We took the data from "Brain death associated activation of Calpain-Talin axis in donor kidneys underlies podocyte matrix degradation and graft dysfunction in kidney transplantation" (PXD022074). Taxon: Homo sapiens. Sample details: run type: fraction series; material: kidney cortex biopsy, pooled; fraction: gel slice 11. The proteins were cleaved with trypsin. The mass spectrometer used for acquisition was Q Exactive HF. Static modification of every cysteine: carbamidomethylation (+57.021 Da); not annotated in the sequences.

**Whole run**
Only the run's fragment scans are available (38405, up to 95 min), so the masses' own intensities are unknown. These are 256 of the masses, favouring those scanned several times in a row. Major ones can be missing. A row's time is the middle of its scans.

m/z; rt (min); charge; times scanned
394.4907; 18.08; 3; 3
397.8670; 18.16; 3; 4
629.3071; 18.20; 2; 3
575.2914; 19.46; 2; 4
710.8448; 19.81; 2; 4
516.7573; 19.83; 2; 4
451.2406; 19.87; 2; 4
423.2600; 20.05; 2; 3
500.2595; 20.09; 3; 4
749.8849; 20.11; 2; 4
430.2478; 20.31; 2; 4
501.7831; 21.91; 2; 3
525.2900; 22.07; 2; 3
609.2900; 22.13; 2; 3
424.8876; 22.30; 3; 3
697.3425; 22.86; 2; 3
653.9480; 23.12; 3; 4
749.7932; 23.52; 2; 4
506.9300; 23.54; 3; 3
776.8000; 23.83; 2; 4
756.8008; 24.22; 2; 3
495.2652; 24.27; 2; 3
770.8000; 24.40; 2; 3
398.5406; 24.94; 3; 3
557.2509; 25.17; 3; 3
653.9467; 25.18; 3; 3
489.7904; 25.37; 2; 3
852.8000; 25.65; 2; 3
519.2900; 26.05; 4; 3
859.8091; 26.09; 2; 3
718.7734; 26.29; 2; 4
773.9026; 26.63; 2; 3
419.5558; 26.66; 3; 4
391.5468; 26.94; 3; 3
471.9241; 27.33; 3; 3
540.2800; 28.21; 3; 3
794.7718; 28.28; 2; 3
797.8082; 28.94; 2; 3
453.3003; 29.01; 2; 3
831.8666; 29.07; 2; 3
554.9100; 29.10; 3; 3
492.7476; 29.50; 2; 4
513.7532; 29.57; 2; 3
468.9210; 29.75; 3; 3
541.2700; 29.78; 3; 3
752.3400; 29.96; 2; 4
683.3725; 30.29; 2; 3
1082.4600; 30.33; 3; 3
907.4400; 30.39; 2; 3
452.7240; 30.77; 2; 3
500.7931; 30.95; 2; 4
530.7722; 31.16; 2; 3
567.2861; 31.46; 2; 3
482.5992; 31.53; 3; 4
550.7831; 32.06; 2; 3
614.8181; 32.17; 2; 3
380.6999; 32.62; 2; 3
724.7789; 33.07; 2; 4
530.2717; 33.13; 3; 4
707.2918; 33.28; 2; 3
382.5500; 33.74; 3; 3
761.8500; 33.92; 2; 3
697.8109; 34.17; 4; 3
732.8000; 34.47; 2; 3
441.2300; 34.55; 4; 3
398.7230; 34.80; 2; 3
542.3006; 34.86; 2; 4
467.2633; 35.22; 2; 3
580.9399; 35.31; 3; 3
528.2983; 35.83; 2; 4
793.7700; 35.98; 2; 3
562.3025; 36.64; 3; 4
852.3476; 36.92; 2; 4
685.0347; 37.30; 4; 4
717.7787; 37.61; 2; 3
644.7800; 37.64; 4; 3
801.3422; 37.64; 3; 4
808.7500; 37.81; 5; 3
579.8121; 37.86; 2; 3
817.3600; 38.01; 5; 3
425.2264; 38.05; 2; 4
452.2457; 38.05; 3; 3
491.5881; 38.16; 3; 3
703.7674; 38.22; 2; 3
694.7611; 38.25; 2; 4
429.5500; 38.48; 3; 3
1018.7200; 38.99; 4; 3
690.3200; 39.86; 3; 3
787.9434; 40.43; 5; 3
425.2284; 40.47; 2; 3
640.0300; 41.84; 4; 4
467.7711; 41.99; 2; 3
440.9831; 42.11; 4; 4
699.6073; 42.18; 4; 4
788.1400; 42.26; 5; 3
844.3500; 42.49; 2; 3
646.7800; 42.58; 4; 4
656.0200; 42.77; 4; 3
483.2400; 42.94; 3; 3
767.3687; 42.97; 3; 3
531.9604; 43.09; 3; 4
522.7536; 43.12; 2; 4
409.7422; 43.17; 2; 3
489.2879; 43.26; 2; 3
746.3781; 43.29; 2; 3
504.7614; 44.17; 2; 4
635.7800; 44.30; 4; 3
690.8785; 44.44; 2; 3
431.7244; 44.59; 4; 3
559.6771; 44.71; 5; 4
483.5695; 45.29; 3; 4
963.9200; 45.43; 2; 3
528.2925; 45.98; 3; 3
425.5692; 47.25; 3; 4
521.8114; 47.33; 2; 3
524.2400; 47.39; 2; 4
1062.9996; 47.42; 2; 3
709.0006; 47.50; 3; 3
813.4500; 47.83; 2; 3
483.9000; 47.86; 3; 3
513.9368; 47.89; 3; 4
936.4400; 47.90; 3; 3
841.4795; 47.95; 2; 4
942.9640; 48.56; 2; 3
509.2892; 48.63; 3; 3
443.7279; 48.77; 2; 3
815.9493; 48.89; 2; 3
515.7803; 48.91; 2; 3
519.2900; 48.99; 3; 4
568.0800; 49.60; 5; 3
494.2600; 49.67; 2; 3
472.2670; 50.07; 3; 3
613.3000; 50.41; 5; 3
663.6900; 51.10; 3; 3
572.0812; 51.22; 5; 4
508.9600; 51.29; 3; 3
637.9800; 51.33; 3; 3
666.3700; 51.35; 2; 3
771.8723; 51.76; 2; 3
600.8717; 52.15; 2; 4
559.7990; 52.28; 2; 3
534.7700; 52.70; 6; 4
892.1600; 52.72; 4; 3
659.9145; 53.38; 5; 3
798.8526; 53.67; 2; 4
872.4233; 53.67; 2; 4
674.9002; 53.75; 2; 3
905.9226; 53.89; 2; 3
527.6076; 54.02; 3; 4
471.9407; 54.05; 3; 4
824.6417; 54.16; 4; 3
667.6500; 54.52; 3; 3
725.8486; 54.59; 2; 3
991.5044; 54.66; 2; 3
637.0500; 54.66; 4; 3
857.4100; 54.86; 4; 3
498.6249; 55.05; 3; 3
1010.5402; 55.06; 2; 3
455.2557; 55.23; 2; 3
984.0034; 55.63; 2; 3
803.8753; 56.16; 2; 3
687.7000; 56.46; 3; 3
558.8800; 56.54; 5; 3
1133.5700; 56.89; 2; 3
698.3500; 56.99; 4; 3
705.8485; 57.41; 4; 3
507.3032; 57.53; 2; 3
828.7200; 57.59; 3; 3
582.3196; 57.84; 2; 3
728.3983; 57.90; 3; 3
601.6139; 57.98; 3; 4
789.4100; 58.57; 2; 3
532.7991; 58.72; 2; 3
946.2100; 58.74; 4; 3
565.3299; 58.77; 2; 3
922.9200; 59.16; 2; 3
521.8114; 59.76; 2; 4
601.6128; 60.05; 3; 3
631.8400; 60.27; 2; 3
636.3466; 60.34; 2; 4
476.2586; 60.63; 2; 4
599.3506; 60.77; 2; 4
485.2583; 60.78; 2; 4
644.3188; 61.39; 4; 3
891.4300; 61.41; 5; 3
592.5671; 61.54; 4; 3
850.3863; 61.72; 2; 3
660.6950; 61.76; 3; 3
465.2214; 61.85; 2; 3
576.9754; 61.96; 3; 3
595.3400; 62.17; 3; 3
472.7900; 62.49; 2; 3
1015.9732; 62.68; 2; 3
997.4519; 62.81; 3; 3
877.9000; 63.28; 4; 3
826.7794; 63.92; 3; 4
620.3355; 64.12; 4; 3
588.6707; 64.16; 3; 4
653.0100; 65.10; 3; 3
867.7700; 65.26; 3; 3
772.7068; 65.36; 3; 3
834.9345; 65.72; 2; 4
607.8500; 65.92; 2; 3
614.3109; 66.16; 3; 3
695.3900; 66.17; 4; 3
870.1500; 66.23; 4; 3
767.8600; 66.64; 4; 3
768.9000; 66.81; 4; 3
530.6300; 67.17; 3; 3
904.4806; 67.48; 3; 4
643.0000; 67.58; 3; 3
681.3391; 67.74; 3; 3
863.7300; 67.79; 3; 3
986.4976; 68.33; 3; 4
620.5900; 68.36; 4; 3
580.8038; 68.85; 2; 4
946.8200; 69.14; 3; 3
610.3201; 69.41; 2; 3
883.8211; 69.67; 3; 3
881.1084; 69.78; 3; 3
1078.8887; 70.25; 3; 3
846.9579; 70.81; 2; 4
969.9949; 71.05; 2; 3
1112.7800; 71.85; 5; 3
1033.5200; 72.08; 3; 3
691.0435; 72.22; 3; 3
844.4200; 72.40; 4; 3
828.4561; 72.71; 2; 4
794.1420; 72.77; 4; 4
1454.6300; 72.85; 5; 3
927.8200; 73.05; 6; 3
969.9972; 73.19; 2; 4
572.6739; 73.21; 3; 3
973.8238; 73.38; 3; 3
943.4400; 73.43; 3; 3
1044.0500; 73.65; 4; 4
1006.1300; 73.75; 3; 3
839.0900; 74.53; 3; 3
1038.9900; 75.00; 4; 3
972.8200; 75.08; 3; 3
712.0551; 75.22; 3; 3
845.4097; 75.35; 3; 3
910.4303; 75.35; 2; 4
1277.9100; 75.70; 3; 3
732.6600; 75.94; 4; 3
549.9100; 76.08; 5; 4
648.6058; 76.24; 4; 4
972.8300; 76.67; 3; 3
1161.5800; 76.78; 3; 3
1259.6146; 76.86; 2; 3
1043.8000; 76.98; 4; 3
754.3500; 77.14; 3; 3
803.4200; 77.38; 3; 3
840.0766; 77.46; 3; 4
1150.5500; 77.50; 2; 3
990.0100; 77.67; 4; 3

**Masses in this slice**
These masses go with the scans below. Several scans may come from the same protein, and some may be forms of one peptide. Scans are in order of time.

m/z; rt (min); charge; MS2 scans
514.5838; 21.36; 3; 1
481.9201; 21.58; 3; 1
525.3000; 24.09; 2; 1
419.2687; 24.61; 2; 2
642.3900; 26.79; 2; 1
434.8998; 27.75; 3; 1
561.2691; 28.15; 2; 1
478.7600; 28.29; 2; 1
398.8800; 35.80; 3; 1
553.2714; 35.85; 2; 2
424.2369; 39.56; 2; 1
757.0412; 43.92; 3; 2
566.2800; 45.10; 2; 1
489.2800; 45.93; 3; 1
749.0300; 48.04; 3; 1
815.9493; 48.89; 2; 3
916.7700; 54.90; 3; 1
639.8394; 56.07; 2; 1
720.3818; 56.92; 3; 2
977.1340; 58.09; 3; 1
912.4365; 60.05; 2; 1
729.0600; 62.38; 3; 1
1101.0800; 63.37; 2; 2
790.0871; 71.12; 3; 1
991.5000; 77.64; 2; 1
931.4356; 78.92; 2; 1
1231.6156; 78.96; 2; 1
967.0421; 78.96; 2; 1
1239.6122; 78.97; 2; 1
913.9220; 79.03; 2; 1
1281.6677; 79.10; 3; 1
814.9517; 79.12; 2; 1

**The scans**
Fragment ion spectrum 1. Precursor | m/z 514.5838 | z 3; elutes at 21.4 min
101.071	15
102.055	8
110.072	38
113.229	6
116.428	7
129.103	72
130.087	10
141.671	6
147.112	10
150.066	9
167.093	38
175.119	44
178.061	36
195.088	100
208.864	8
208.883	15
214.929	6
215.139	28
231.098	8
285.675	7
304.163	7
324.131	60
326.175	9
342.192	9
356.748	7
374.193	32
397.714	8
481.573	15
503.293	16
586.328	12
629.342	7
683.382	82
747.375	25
Proposed sequence: GHEITEQPM[+15.9949]KAER (prob. 99%)
Interpreted peaks:
b_2 195.088
y_6-CH4SO 683.382
b_3 324.131
y_1 175.119
Imm-H 110.072
a_2 167.093
y_6 2+ 374.193
internal IT 215.139
y_6 747.375
y_4 503.293
Imm-Q 101.071
y_5-CH4SO 586.328
Imm-E 102.055
internal TE 231.098
y_2 304.163

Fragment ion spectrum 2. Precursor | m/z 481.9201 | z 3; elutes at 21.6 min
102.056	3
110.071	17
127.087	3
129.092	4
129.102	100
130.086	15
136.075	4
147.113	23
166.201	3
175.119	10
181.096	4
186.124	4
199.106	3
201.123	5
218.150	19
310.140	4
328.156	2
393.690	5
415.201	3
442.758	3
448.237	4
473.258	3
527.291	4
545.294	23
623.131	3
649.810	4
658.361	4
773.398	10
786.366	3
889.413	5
Proposed sequence: KQGDGGKDLPTEAK (prob. 90%)
Interpreted peaks:
y_1-H2O 129.102
y_5 545.294
y_1 147.113
y_2 218.150
y_1-NH3 130.086
y_7 773.398
b_8 2+ 393.690
y_2-NH3 201.123
y_5-H2O 527.291
y_13-NH3 2+ 649.810
y_4 448.237
Imm-E 102.056
b_8 786.366

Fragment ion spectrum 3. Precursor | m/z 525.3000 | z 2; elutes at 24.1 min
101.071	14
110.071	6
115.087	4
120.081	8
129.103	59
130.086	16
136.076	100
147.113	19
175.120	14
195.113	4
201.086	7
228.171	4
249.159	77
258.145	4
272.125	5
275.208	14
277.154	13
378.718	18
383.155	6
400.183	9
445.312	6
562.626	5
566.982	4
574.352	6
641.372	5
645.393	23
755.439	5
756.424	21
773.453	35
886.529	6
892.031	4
Proposed sequence: YLQAEAVKK (prob. 90%)
Interpreted peaks:
Imm-Y 136.076
a_2 249.159
y_1-H2O 129.103
y_7 773.453
y_6 645.393
y_7-NH3 756.424
y_1 147.113
y_7-NH3 2+ 378.718
y_1-NH3 130.086
Imm-Q 101.071
y_2 275.208
b_2 277.154
internal QAEA 400.183
internal AE 201.086
y_8 886.529
y_4 445.312
y_5 574.352
y_7-H2O 755.439
internal AEA 272.125
internal VK 228.171

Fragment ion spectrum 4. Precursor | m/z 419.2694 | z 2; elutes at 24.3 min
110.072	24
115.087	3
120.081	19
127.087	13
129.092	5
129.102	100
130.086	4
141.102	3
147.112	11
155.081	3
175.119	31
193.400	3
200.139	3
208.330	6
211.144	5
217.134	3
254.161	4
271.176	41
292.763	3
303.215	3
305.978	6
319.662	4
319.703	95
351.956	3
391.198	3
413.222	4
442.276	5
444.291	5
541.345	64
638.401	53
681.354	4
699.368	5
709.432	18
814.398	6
Proposed sequence: KAPPLVGR (prob. 99%)
Interpreted peaks:
y_6 2+ 319.703
y_5 541.345
y_6 638.401
y_5 2+ 271.176
y_1 175.119
y_7 709.432
internal PL 211.144
y_4 444.291
b_2 200.139

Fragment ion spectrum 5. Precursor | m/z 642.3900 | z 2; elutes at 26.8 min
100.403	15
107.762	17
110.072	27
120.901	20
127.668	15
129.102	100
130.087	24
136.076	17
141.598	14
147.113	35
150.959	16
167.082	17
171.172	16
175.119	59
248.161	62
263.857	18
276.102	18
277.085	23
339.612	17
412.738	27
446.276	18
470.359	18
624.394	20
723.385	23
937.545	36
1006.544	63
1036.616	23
Proposed sequence: KRLEEAPLVTK (prob. 90%)
Interpreted peaks:
y_1-H2O 129.102
y_2 248.161
b_8 937.545
y_1 147.113
b_7 2+ 412.738
y_1-NH3 130.087
b_9 1036.616

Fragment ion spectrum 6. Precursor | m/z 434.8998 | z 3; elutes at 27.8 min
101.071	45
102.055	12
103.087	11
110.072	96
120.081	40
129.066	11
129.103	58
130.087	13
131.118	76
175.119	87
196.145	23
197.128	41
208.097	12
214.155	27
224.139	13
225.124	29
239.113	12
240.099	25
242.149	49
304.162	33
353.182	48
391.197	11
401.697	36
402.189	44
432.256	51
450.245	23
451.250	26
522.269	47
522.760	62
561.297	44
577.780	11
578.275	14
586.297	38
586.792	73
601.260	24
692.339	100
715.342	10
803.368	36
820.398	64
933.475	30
Proposed sequence: LQQLQMEKER (prob. 99%)
Interpreted peaks:
y_5 692.339
y_1 175.119
y_9-NH3 2+ 586.792
y_6 820.398
y_8-NH3 2+ 522.760
y_3 432.256
b_2 242.149
b_3-NH3 353.182
y_8-H2O 2+ 522.269
Imm-Q 101.071
y_4 561.297
y_6-NH3 2+ 402.189
y_9-H2O 2+ 586.297
y_6-H2O 2+ 401.697
y_6-NH3 803.368
y_2 304.162
y_7 933.475
b_2-NH3 225.124
a_2 214.155
b_2-H2O 224.139
Imm-E 102.055

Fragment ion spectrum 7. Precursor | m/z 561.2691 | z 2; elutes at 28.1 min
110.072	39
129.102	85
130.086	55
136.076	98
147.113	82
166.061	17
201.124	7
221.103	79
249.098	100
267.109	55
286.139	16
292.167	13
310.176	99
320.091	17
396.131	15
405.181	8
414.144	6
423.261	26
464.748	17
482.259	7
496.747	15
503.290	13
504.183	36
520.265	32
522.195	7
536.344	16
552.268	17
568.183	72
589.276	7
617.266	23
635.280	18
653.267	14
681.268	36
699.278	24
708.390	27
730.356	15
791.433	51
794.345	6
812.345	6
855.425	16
Proposed sequence: EHM[+15.9949]GDILYK (prob. 99%)
Interpreted peaks:
b_2-H2O 249.098
y_2 310.176
Imm-Y 136.076
y_1-H2O 129.102
y_1 147.113
b_5-H2O 568.183
y_1-NH3 130.086
b_2 267.109
y_7-CH4SO 791.433
Imm-H 110.072
b_6-H2O 681.268
y_6 708.390
y_3 423.261
b_6 699.278
b_6-CH4SO 635.280
precursor-H2O 2+ 552.268
y_8-CH4SO 2+ 464.748
internal M[+15.9949]GD 320.091
y_4 536.344
internal GDI 286.139
y_7 855.425
y_8 2+ 496.747
b_3-H2O 396.131
y_2-H2O 292.167
b_5-CH4SO 522.195
b_3 414.144
b_7-H2O 794.345

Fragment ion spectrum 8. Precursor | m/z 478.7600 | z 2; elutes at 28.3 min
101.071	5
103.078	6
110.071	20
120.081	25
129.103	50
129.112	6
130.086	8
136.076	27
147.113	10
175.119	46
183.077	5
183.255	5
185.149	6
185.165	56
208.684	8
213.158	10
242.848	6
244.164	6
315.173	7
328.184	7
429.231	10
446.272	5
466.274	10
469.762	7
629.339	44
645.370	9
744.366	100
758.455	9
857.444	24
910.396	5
Proposed sequence: VLDYYKR (prob. 90%)
Interpreted peaks:
y_5 744.366
a_2 185.165
y_1 175.119
y_4 629.339
Imm-Y 136.076
y_6 857.444
y_6 2+ 429.231
y_3 466.274
b_2 213.158
y_4 2+ 315.173
precursor-H2O 2+ 469.762
b_3 328.184
Imm-R 129.112

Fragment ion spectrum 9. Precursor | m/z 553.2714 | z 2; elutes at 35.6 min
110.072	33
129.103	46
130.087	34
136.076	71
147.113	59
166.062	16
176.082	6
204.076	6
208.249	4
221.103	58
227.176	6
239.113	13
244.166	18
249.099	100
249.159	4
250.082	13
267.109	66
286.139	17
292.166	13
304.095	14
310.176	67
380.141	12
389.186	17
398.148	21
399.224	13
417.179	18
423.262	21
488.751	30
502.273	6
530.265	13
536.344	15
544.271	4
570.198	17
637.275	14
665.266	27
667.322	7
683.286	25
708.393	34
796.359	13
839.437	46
Compared with scan 7, the neutral mass is about 16.00 Da lighter. Recurring here: that scan's b_2, y_1, y_2, y_3, y_4 and y_6. Moved by the same mass, divided by the ion's charge: that scan's b_3 to 398.148, b_6 to 683.286, y_7 to 839.437, y_8 2+ to 488.751.
Proposed sequence: EHMGDILYK (prob. 99%)
Interpreted peaks:
b_2-H2O 249.099
Imm-Y 136.076
y_2 310.176
b_2 267.109
y_1 147.113
y_7 839.437
y_1-H2O 129.103
y_1-NH3 130.087
y_6 708.393
Imm-H 110.072
y_8 2+ 488.751
b_6-H2O 665.266
b_6 683.286
b_3 398.148
y_3 423.262
internal MGDI 417.179
b_5 570.198
internal GDI 286.139
y_4 536.344
internal MGD 304.095
internal GDIL 399.224
y_2-H2O 292.166
b_7 796.359
a_2 239.113
b_3-H2O 380.141
internal IL 227.176
precursor-H2O 2+ 544.271

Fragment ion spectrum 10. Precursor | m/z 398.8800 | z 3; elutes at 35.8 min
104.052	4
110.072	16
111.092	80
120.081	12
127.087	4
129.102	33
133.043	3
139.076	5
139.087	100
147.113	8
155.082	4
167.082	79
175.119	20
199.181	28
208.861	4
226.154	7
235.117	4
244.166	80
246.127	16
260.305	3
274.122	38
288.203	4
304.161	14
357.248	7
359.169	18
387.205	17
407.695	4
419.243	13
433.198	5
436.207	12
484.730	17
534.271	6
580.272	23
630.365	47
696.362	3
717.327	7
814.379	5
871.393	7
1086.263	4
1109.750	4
Proposed sequence: ILPGPHFEER (prob. 99%)
Interpreted peaks:
a_2 199.181
y_4 580.272
y_1 175.119
y_5 2+ 359.169
y_8 2+ 484.730
Imm-H 110.072
y_2 304.161
Imm-F 120.081
y_7 2+ 436.207
y_5 717.327
y_7 871.393
y_6 814.379
y_3 433.198
y_6 2+ 407.695

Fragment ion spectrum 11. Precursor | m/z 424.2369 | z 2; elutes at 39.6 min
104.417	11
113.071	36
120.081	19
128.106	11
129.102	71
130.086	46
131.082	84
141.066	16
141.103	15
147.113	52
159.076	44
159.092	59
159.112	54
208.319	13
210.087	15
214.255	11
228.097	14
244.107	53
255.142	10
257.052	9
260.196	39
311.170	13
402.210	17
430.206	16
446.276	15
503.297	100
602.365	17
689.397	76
Proposed sequence: GTSVGWLK (prob. 99%)
Interpreted peaks:
y_4 503.297
a_2 131.082
y_6 689.397
y_1-H2O 129.102
Imm-W 159.092
internal GW 244.107
y_1 147.113
y_1-NH3 130.086
b_2 159.076
y_2 260.196
y_5 602.365
internal SVGW 430.206
b_2-H2O 141.066
y_3 446.276
b_3-H2O 228.097

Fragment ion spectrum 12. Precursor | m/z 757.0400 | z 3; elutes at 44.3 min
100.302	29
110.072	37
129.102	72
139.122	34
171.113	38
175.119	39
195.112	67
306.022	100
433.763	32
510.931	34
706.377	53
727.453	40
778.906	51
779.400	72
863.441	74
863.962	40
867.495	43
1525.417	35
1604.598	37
Proposed sequence: no confident match

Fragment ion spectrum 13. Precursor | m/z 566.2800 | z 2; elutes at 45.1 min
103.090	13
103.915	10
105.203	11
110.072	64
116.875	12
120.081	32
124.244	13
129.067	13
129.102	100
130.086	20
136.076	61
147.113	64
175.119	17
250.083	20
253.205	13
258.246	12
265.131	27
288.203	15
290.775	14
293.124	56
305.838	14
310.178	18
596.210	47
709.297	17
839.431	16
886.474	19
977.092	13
Compared with scan 9, this peptide measures about 26.02 Da heavier. The peaks in common include scan 9's y_1, y_2 and y_7. Shifted by that mass: that scan's b_2 to 293.124, b_5 to 596.210, b_6 to 709.297.
Proposed sequence: [+26.0157]-EHMGDILYK (prob. 85%)
Interpreted peaks:
y_1-H2O 129.102
Imm-H 110.072
y_1 147.113
Imm-Y 136.076
b_2 293.124
b_5 596.210
a_2 265.131
y_1-NH3 130.086
y_2 310.178
b_6 709.297
y_7 839.431

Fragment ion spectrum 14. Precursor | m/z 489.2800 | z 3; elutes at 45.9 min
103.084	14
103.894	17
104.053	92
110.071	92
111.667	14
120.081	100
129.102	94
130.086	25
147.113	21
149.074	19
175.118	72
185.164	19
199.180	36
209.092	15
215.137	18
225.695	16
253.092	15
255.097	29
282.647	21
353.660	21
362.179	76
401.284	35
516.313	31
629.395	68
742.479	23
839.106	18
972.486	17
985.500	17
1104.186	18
Proposed sequence: KQQSHNILDLLR as its M+1 isotope (prob. 90%)
Interpreted peaks:
b_2-H2O 2+ 120.081
Imm-H 110.071
b_6 2+ 362.179
y_1 175.118
y_5 629.395
y_3 401.284
y_4 516.313
y_6 742.479

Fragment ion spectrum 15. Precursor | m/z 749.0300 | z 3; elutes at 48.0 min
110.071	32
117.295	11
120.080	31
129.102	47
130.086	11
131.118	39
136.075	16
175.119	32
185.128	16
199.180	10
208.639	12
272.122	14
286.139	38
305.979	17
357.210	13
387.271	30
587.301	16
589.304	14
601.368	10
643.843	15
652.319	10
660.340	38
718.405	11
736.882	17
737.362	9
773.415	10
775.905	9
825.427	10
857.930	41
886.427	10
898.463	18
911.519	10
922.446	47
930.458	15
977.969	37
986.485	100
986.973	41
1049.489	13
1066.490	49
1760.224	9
Proposed sequence: LCQENQWLRDELAGTQQR (prob. 99%)
Interpreted peaks:
y_16 2+ 986.485
y_17 2+ 1066.490
y_15 2+ 922.446
y_14 2+ 857.930
y_6 660.340
y_16-NH3 2+ 977.969
y_1 175.119
y_12 2+ 736.882
y_10 2+ 587.301
internal LA 185.128
y_11 2+ 643.843
y_5 589.304

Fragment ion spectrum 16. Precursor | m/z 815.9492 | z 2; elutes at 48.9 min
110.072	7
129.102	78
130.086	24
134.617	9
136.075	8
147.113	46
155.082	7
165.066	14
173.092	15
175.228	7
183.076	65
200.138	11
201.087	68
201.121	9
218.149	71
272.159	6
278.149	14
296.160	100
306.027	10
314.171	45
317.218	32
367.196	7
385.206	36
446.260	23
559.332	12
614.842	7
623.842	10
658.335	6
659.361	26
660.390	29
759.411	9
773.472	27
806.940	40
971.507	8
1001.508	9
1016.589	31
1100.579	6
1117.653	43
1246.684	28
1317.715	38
Proposed sequence: [+42.0106]-ASLAETDKITLEVAK (prob. 90%)
Interpreted peaks:
b_3-H2O 296.160
y_1-H2O 129.102
y_2 218.149
b_2 201.087
b_2-H2O 183.076
y_1 147.113
b_3 314.171
y_10 1117.653
precursor-H2O 2+ 806.940
y_12 1317.715
b_4 385.206
y_3 317.218
y_9 1016.589
y_6 660.390
y_11 1246.684
y_7 773.472
y_12 2+ 659.361
y_1-NH3 130.086
y_4 446.260
a_2 173.092
y_10 2+ 559.332
y_2-H2O 200.138
y_11 2+ 623.842
y_14 2+ 759.411
y_2-NH3 201.121
b_9 971.507
y_11-H2O 2+ 614.842
b_4-H2O 367.196
internal SLA 272.159

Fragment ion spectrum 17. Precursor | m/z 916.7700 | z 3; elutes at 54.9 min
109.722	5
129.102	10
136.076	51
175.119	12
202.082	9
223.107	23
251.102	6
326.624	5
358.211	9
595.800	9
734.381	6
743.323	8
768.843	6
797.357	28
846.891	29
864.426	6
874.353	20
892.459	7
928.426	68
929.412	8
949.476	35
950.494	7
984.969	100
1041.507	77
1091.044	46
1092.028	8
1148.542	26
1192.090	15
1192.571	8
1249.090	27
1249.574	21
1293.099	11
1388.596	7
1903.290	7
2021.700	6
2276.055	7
Proposed sequence: YSNSDVIIYVGCGERGNEMSEVLR as its M+1 isotope (prob. 85%); or YSN[+0.9840]SDVIIYVGCGERGNEMSEVLR (prob. 10%)
Interpreted peaks for the leading candidate:
y_17 2+ 984.969
y_18 2+ 1041.507
y_16 2+ 928.426
Imm-Y 136.076
y_19 2+ 1091.044
y_15 2+ 846.891
y_14 2+ 797.357
y_22 2+ 1249.090
y_20 2+ 1148.542
a_2 223.107
y_21 2+ 1192.090
y_1 175.119
y_10 2+ 595.800
internal SN 202.082
y_6 734.381
b_2 251.102
y_13 2+ 768.843

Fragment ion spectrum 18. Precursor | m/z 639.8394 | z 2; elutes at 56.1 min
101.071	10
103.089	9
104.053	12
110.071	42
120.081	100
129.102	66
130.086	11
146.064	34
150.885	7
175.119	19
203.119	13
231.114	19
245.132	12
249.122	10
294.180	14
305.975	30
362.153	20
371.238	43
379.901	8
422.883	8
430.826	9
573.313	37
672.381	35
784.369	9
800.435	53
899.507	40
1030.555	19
Proposed sequence: FTMVQVW[+15.9949]PVR (prob. 75%)
Interpreted peaks:
Imm-F 120.081
y_6 800.435
y_3 371.238
y_7 899.507
y_4 573.313
y_5 672.381
b_3-H2O 362.153
y_1 175.119
y_8 1030.555
b_2-H2O 231.114
Imm-M 104.053
Imm-Q 101.071
b_2 249.122

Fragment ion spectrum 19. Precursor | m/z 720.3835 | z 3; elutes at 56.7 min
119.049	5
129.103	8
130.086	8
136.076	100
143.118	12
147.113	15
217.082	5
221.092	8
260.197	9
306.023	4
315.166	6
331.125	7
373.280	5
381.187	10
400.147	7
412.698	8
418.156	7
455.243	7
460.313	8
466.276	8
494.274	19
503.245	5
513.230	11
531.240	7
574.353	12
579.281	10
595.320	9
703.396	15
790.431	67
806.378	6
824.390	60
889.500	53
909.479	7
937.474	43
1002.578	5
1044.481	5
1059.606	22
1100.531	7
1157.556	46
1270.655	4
Proposed sequence: VGSHITGGDIYGIVSENSLIK (prob. 99%)
Interpreted peaks:
Imm-Y 136.076
y_7 790.431
b_9 824.390
y_8 889.500
b_12 1157.556
b_10 937.474
y_10 1059.606
b_5 494.274
y_6 703.396
y_1 147.113
y_5 574.353
b_4 381.187
b_12 2+ 579.281
b_6 595.320
y_2 260.197
a_2 129.103
y_1-NH3 130.086
internal YG 221.092
b_9 2+ 412.698
y_4 460.313
a_5 466.276
internal SEN 331.125
internal SENS 418.156
b_11 1100.531
a_10 909.479
b_9-H2O 806.378
internal NSL 315.166
y_9 1002.578
y_3 373.280
internal SE 217.082
b_13 1270.655

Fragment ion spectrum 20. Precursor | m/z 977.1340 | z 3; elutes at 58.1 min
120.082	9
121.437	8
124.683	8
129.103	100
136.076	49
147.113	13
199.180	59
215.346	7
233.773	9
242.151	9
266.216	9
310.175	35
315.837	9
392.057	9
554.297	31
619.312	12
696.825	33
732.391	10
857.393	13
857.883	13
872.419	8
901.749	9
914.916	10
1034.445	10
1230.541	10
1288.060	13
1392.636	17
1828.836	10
Proposed sequence: LIKDDFLQQN[+0.9840]GYTPYDRFCPFYK (prob. 85%)
Interpreted peaks:
y_1-H2O 129.103
a_2 199.180
Imm-Y 136.076
y_2 310.175
y_10 2+ 696.825
y_4 554.297
y_10 1392.636
y_1 147.113
y_13 2+ 857.393
y_20 2+ 1288.060
y_16-NH3 2+ 1034.445
y_19 2+ 1230.541
b_6 732.391
y_14 2+ 914.916
y_21 3+ 901.749
internal LQ 242.151
Imm-F 120.082

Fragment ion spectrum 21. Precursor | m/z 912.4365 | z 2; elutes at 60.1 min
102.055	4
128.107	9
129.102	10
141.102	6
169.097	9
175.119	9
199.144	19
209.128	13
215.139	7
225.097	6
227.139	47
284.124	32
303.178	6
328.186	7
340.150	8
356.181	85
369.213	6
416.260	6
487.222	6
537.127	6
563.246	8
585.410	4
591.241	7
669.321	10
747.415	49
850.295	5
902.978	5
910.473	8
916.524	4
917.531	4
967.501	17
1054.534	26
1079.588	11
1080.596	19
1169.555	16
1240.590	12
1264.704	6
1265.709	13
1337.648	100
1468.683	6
Proposed sequence: [+42.0106]-LAEMPADSGYPAYLGAR (prob. 85%)
Interpreted peaks:
y_13 1337.648
b_3 356.181
y_7 747.415
b_2 227.139
internal PAD 284.124
y_10 1054.534
a_2 199.144
y_9 967.501
y_11 1169.555
b_2-H2O 209.128
y_12 1240.590
y_13 2+ 669.321
internal PA 169.097
y_1 175.119
a_1 128.107
y_8 910.473
a_3 328.186
internal PADSGY 591.241
y_3 303.178
y_4 416.260
internal PA-CO 141.102
y_14 1468.683
b_4 487.222
Imm-E 102.055

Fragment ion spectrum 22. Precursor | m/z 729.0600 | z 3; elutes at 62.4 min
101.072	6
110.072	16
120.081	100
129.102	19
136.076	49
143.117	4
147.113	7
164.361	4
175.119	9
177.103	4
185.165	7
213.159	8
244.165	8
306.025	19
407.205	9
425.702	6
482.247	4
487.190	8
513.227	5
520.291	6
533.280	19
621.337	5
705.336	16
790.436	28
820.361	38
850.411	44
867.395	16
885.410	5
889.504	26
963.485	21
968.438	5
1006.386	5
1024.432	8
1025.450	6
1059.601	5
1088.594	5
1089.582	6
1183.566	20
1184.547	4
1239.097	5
Against scan 19, this peptide measures about 26.03 Da heavier. Recurring here: that scan's y_1, y_7, y_8 and y_10. Moved by the same mass, divided by the ion's charge: scan 19's b_5 to 520.291, b_6 to 621.337, b_9 to 850.411, b_9 2+ to 425.702, b_10 to 963.485.
Proposed sequence: [+26.0157]-VGSHITGGDIYGIVSENSLIK (prob. 70%)
Interpreted peaks:
Imm-Y 136.076
b_9 850.411
y_7 790.436
y_8 889.504
b_10 963.485
b_12 1183.566
y_1-H2O 129.102
Imm-H 110.072
b_4 407.205
internal IV 213.159
y_1 147.113
internal IV-CO 185.165
b_9 2+ 425.702
b_5 520.291
y_10 1059.601
b_6 621.337
b_10 2+ 482.247

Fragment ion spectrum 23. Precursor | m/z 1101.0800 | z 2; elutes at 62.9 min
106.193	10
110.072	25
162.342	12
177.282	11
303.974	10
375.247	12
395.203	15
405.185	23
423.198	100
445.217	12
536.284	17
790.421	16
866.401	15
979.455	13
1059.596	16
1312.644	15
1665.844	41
Proposed sequence: [+42.0106]-VGSHITGGDIYGIVSENSLIK (prob. 40%)
Interpreted peaks:
b_4 423.198
y_16 1665.844
Imm-H 110.072
b_4-H2O 405.185
b_5 536.284
y_7 790.421
y_10 1059.596
b_13 1312.644
b_9 866.401
a_4 395.203

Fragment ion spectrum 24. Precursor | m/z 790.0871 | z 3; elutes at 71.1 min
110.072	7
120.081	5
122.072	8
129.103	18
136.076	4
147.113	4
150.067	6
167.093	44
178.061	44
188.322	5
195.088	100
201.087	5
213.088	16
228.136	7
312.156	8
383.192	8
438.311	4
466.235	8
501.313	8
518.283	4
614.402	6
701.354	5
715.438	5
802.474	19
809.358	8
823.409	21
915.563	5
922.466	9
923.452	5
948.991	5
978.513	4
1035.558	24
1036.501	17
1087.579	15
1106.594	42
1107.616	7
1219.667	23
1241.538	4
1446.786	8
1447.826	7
Proposed sequence: GHPDVATMLNILALVYRDQNK (prob. 90%)
Interpreted peaks:
b_2 195.088
a_2 167.093
y_9 1106.594
y_8 1035.558
y_10 1219.667
y_6 823.409
y_1-H2O 129.103
b_10 1036.501
internal PD 213.088
y_19 2+ 1087.579
y_7 922.466
internal PDV 312.156
b_8 809.358
internal PDVA 383.192
b_14 1446.786
internal LN 228.136
Imm-H 110.072
y_8 2+ 518.283
y_1 147.113
Imm-Y 136.076
Probable second peptide in the scan: KPLVIIAEDVDGEALSTLVLNR (3+), giving b_4 438.311, y_4 501.313, y_5 614.402, y_7 802.474, y_8 915.563

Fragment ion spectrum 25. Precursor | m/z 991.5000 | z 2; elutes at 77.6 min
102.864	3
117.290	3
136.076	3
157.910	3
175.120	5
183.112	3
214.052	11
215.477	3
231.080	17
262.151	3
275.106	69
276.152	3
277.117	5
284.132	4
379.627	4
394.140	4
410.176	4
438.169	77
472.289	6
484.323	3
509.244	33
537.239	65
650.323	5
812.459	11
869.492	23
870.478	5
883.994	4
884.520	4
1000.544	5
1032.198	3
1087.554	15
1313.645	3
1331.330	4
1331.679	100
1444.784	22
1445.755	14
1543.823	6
Proposed sequence: NAHDVLFSMYAELKSQK as its M+1 isotope (prob. 60%)
Interpreted peaks:
y_11 1331.679
b_4 438.169
b_5 537.239
a_5 509.244
y_13 1543.823
y_4-H2O 472.289
b_6 650.323
a_4 410.176
y_11-H2O 1313.645
Imm-Y 136.076

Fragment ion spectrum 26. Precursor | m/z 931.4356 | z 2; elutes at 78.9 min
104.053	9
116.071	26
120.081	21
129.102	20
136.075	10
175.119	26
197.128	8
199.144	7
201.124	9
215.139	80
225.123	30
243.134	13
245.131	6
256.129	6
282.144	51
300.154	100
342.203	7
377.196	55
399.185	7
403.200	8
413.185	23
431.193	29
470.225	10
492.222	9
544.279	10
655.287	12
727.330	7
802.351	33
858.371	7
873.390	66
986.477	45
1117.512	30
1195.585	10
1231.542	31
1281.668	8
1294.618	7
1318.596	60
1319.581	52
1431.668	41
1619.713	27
Proposed sequence: [+42.0106]-TVGMLSNMIAFYDMAR (prob. 70%)
Interpreted peaks:
b_3 300.154
a_2 215.139
y_7 873.390
y_11 1318.596
y_3 377.196
b_3-H2O 282.144
y_8 986.477
y_12 1431.668
y_6 802.351
y_10 1231.542
b_2-H2O 225.123
y_9 1117.512
b_4 431.193
y_14 1619.713
y_1 175.119
a_1 116.071
b_4-H2O 413.185
Imm-F 120.081
b_2 243.134
y_5 655.287
b_5 544.279
Imm-Y 136.075
Imm-M 104.053
y_4 492.222
internal LS 201.124
a_4 403.200
b_8-H2O 858.371
internal ML 245.131

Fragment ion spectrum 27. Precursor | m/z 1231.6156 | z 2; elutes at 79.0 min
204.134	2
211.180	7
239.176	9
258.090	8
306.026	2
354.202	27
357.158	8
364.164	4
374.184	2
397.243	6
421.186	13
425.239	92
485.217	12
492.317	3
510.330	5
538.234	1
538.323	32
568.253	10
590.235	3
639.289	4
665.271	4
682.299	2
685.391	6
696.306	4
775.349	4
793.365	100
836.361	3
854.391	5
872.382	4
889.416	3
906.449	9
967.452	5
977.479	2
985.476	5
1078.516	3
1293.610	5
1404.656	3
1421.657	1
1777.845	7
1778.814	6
Proposed sequence: [+26.0157]-VLDALFPCVQGGTTAIPGAFGCGK (prob. 90%)
Interpreted peaks:
y_8 793.365
b_4 425.239
b_5 538.323
b_3 354.202
y_4 421.186
internal PCVQ 485.217
y_5 568.253
y_9 906.449
b_2 239.176
internal PC 258.090
internal PCV 357.158
a_2 211.180
y_18 1777.845
a_4 397.243
b_6 685.391
a_5 510.330
y_14 1293.610
y_7 696.306
y_3 364.164
y_6 639.289
y_18 2+ 889.416
internal PGAFGC 590.235
y_15-NH3 1404.656
y_10 977.479
y_2 204.134

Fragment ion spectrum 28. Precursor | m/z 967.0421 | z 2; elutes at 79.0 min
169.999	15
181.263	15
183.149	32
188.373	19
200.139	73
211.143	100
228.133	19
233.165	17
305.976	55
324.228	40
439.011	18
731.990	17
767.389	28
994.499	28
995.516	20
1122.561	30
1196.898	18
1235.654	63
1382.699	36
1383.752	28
Proposed sequence: NIPLLFLQNITGFMVGR (prob. 90%)
Interpreted peaks:
internal IP 211.143
a_2 200.139
y_11 1235.654
internal IPL 324.228
y_12 1382.699
internal IP-CO 183.149
y_10 1122.561
y_9 994.499
y_7 767.389
b_2 228.133

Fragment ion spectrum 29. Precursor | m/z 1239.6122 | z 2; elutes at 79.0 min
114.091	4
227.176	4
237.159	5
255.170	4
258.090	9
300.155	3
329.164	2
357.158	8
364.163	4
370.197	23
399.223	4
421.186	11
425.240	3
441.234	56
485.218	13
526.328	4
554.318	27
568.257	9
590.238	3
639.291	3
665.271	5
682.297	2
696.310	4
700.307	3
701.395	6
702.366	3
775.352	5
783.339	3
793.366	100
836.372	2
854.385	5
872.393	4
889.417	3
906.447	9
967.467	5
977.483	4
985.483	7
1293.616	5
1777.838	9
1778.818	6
Relative to scan 27, the neutral mass is about 15.99 Da heavier. Shared peaks include that scan's y_6, y_7, y_8, y_9, y_10, y_14, y_18 and y_18 2+. Shifted by that mass: that scan's b_2 to 255.170, b_3 to 370.197, b_4 to 441.234, b_5 to 554.318, b_6 to 701.395.
Proposed sequence: [+42.0106]-VLDALFPCVQGGTTAIPGAFGCGK (prob. 90%)
Interpreted peaks:
y_8 793.366
b_4 441.234
b_5 554.318
b_3 370.197
internal PCVQ 485.218
y_4 421.186
y_5 568.257
y_18 1777.838
internal PC 258.090
y_9 906.447
internal PCV 357.158
b_6 701.395
y_14 1293.616
b_2-H2O 237.159
y_7 696.310
a_2 227.176
b_2 255.170
y_3 364.163
a_1 114.091
y_10 977.483
y_6 639.291
y_18 2+ 889.417
internal PGAFGC 590.238
internal LDA 300.155

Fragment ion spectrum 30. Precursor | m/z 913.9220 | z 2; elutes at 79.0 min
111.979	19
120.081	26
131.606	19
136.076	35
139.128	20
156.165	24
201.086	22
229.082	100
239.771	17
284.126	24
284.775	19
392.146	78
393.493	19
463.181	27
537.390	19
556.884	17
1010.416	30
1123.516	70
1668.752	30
Proposed sequence: [+26.0157]-SDYAQLLEDMQNAFR (prob. 40%)
Interpreted peaks:
b_2 229.082
b_3 392.146
y_9 1123.516
Imm-Y 136.076
y_8 1010.416
b_4 463.181
Imm-F 120.081
a_2 201.086

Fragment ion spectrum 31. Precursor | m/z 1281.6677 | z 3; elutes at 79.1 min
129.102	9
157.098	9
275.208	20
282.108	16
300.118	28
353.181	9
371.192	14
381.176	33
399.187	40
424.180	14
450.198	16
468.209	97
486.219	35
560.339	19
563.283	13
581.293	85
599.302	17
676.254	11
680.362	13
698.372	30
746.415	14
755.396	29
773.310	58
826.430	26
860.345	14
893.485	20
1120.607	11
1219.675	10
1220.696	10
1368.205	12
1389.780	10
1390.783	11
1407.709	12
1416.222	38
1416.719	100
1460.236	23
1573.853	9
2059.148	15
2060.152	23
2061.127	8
Proposed sequence: [+26.0157]-EGSVSIVGAVSPPGGDFSDPVTSATLGIVQVFWGLDKK (prob. 40%)
Interpreted peaks:
y_27 2+ isotope 1416.719
b_5-H2O 468.209
b_6-H2O 581.293
b_4 399.187
y_27 2+ 1416.222
b_5 486.219
b_4-H2O 381.176
b_7 698.372
b_8 755.396
b_3 300.118
b_9 826.430
y_19 isotope 2060.152
y_7 893.485
y_2 275.208
y_5 560.339
b_6 599.302
b_3-H2O 282.108
y_19 2059.148
a_4 371.192
y_6 746.415
internal PPGGD 424.180
b_7-H2O 680.362
y_27-NH3 2+ 1407.709
y_12 isotope 1390.783
y_9 1120.607
y_10 1219.675
y_12 1389.780
y_1-H2O 129.102
internal VG 157.098

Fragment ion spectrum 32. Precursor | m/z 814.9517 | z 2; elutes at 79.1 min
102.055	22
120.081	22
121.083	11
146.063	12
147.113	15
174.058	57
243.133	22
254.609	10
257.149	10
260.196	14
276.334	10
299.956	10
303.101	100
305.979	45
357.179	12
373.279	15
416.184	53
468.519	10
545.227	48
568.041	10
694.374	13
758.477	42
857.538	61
Proposed sequence: [+26.0157]-M[+15.9949]ELENIVANSLLLK (prob. 90%)
Interpreted peaks:
b_2 303.101
y_8 857.538
b_1 174.058
b_3 416.184
b_4 545.227
y_7 758.477
Imm-E 102.055
internal EL 243.133
y_3 373.279
y_1 147.113
y_2 260.196
a_1 146.063
internal LEN 357.179

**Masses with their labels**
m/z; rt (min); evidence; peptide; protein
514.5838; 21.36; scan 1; GHEITEQPM[+15.9949]KAER; ARSF
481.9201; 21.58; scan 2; KQGDGGKDLPTEAK; VPS33A
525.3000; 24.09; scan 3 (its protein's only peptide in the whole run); YLQAEAVKK; SENP3 (rests on one peptide)
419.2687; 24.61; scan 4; KAPPLVGR; SFXN2
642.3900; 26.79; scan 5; KRLEEAPLVTK; ASPSCR1
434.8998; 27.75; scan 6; LQQLQMEKER; YAP1
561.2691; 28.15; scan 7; EHM[+15.9949]GDILYK; ATP6V1A
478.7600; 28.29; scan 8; VLDYYKR; VPS33A
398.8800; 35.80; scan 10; ILPGPHFEER; VPS33A
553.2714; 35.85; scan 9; EHMGDILYK; ATP6V1A
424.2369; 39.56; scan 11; GTSVGWLK; CHDH
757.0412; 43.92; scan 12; not assigned; -
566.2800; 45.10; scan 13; [+26.0157]-EHMGDILYK; ATP6V1A
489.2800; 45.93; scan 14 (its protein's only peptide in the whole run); KQQSHNILDLLR as its M+1 isotope; SLC22A5 (rests on one peptide)
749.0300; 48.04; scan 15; LCQENQWLRDELAGTQQR; KLC4
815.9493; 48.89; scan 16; [+42.0106]-ASLAETDKITLEVAK; ATP6V1A
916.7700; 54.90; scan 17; YSNSDVIIYVGCGERGNEMSEVLR as its M+1 isotope; ATP6V1A
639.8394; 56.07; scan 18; FTMVQVW[+15.9949]PVR (uncertain); ATP6V1A, if the peptide is right
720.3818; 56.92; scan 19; VGSHITGGDIYGIVSENSLIK; ATP6V1A
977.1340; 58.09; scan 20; LIKDDFLQQN[+0.9840]GYTPYDRFCPFYK; ATP6V1A
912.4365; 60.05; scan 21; [+42.0106]-LAEMPADSGYPAYLGAR; ATP6V1A
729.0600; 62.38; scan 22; [+26.0157]-VGSHITGGDIYGIVSENSLIK (uncertain); ATP6V1A, if the peptide is right
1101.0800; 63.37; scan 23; [+42.0106]-VGSHITGGDIYGIVSENSLIK (only a guess); ATP6V1A, if the peptide is right
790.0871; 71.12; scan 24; GHPDVATMLNILALVYRDQNK; KLC4
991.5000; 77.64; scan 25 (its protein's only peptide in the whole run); NAHDVLFSMYAELKSQK as its M+1 isotope (uncertain); WDR19, if the peptide is right (rests on one peptide)
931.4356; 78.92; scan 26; [+42.0106]-TVGMLSNMIAFYDMAR (uncertain); ATP6V1A, if the peptide is right
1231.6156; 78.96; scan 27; [+26.0157]-VLDALFPCVQGGTTAIPGAFGCGK; ATP6V1A
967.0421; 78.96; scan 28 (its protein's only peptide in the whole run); NIPLLFLQNITGFMVGR; MCCC2 (rests on one peptide)
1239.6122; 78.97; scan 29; [+42.0106]-VLDALFPCVQGGTTAIPGAFGCGK; ATP6V1A
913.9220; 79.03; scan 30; [+26.0157]-SDYAQLLEDMQNAFR (only a guess); ATP6V1A, if the peptide is right
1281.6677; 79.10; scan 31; [+26.0157]-EGSVSIVGAVSPPGGDFSDPVTSATLGIVQVFWGLDKK (only a guess); ATP6V1A, if the peptide is right
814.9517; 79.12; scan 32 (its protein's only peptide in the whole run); [+26.0157]-M[+15.9949]ELENIVANSLLLK; GRK4 (rests on one peptide)

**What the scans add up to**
- Scans 2, 8 and 10: 3 peptides of Vacuolar protein sorting-associated protein 33A (VPS33A, Q96AX1). These scans cover residues 272-285, 424-430 and 517-526 of its 596 residues.
- Scans 7, 9, 13, 16, 17, 19, 20, 21, 27 and 29: 7 peptides of V-type proton ATPase catalytic subunit A (ATP6V1A, P38606). These scans cover residues 143-163, 233-256, 266-289, 365-381, 499-536 and 572-580 of its 617 residues. Scans 18, 22, 23, 26, 30 and 31 may belong here too.
- Scans 15 and 24: 2 peptides of Kinesin light chain 4 (KLC4, Q9NSK0). These scans cover residues 112-129 and 248-268 of its 619 residues.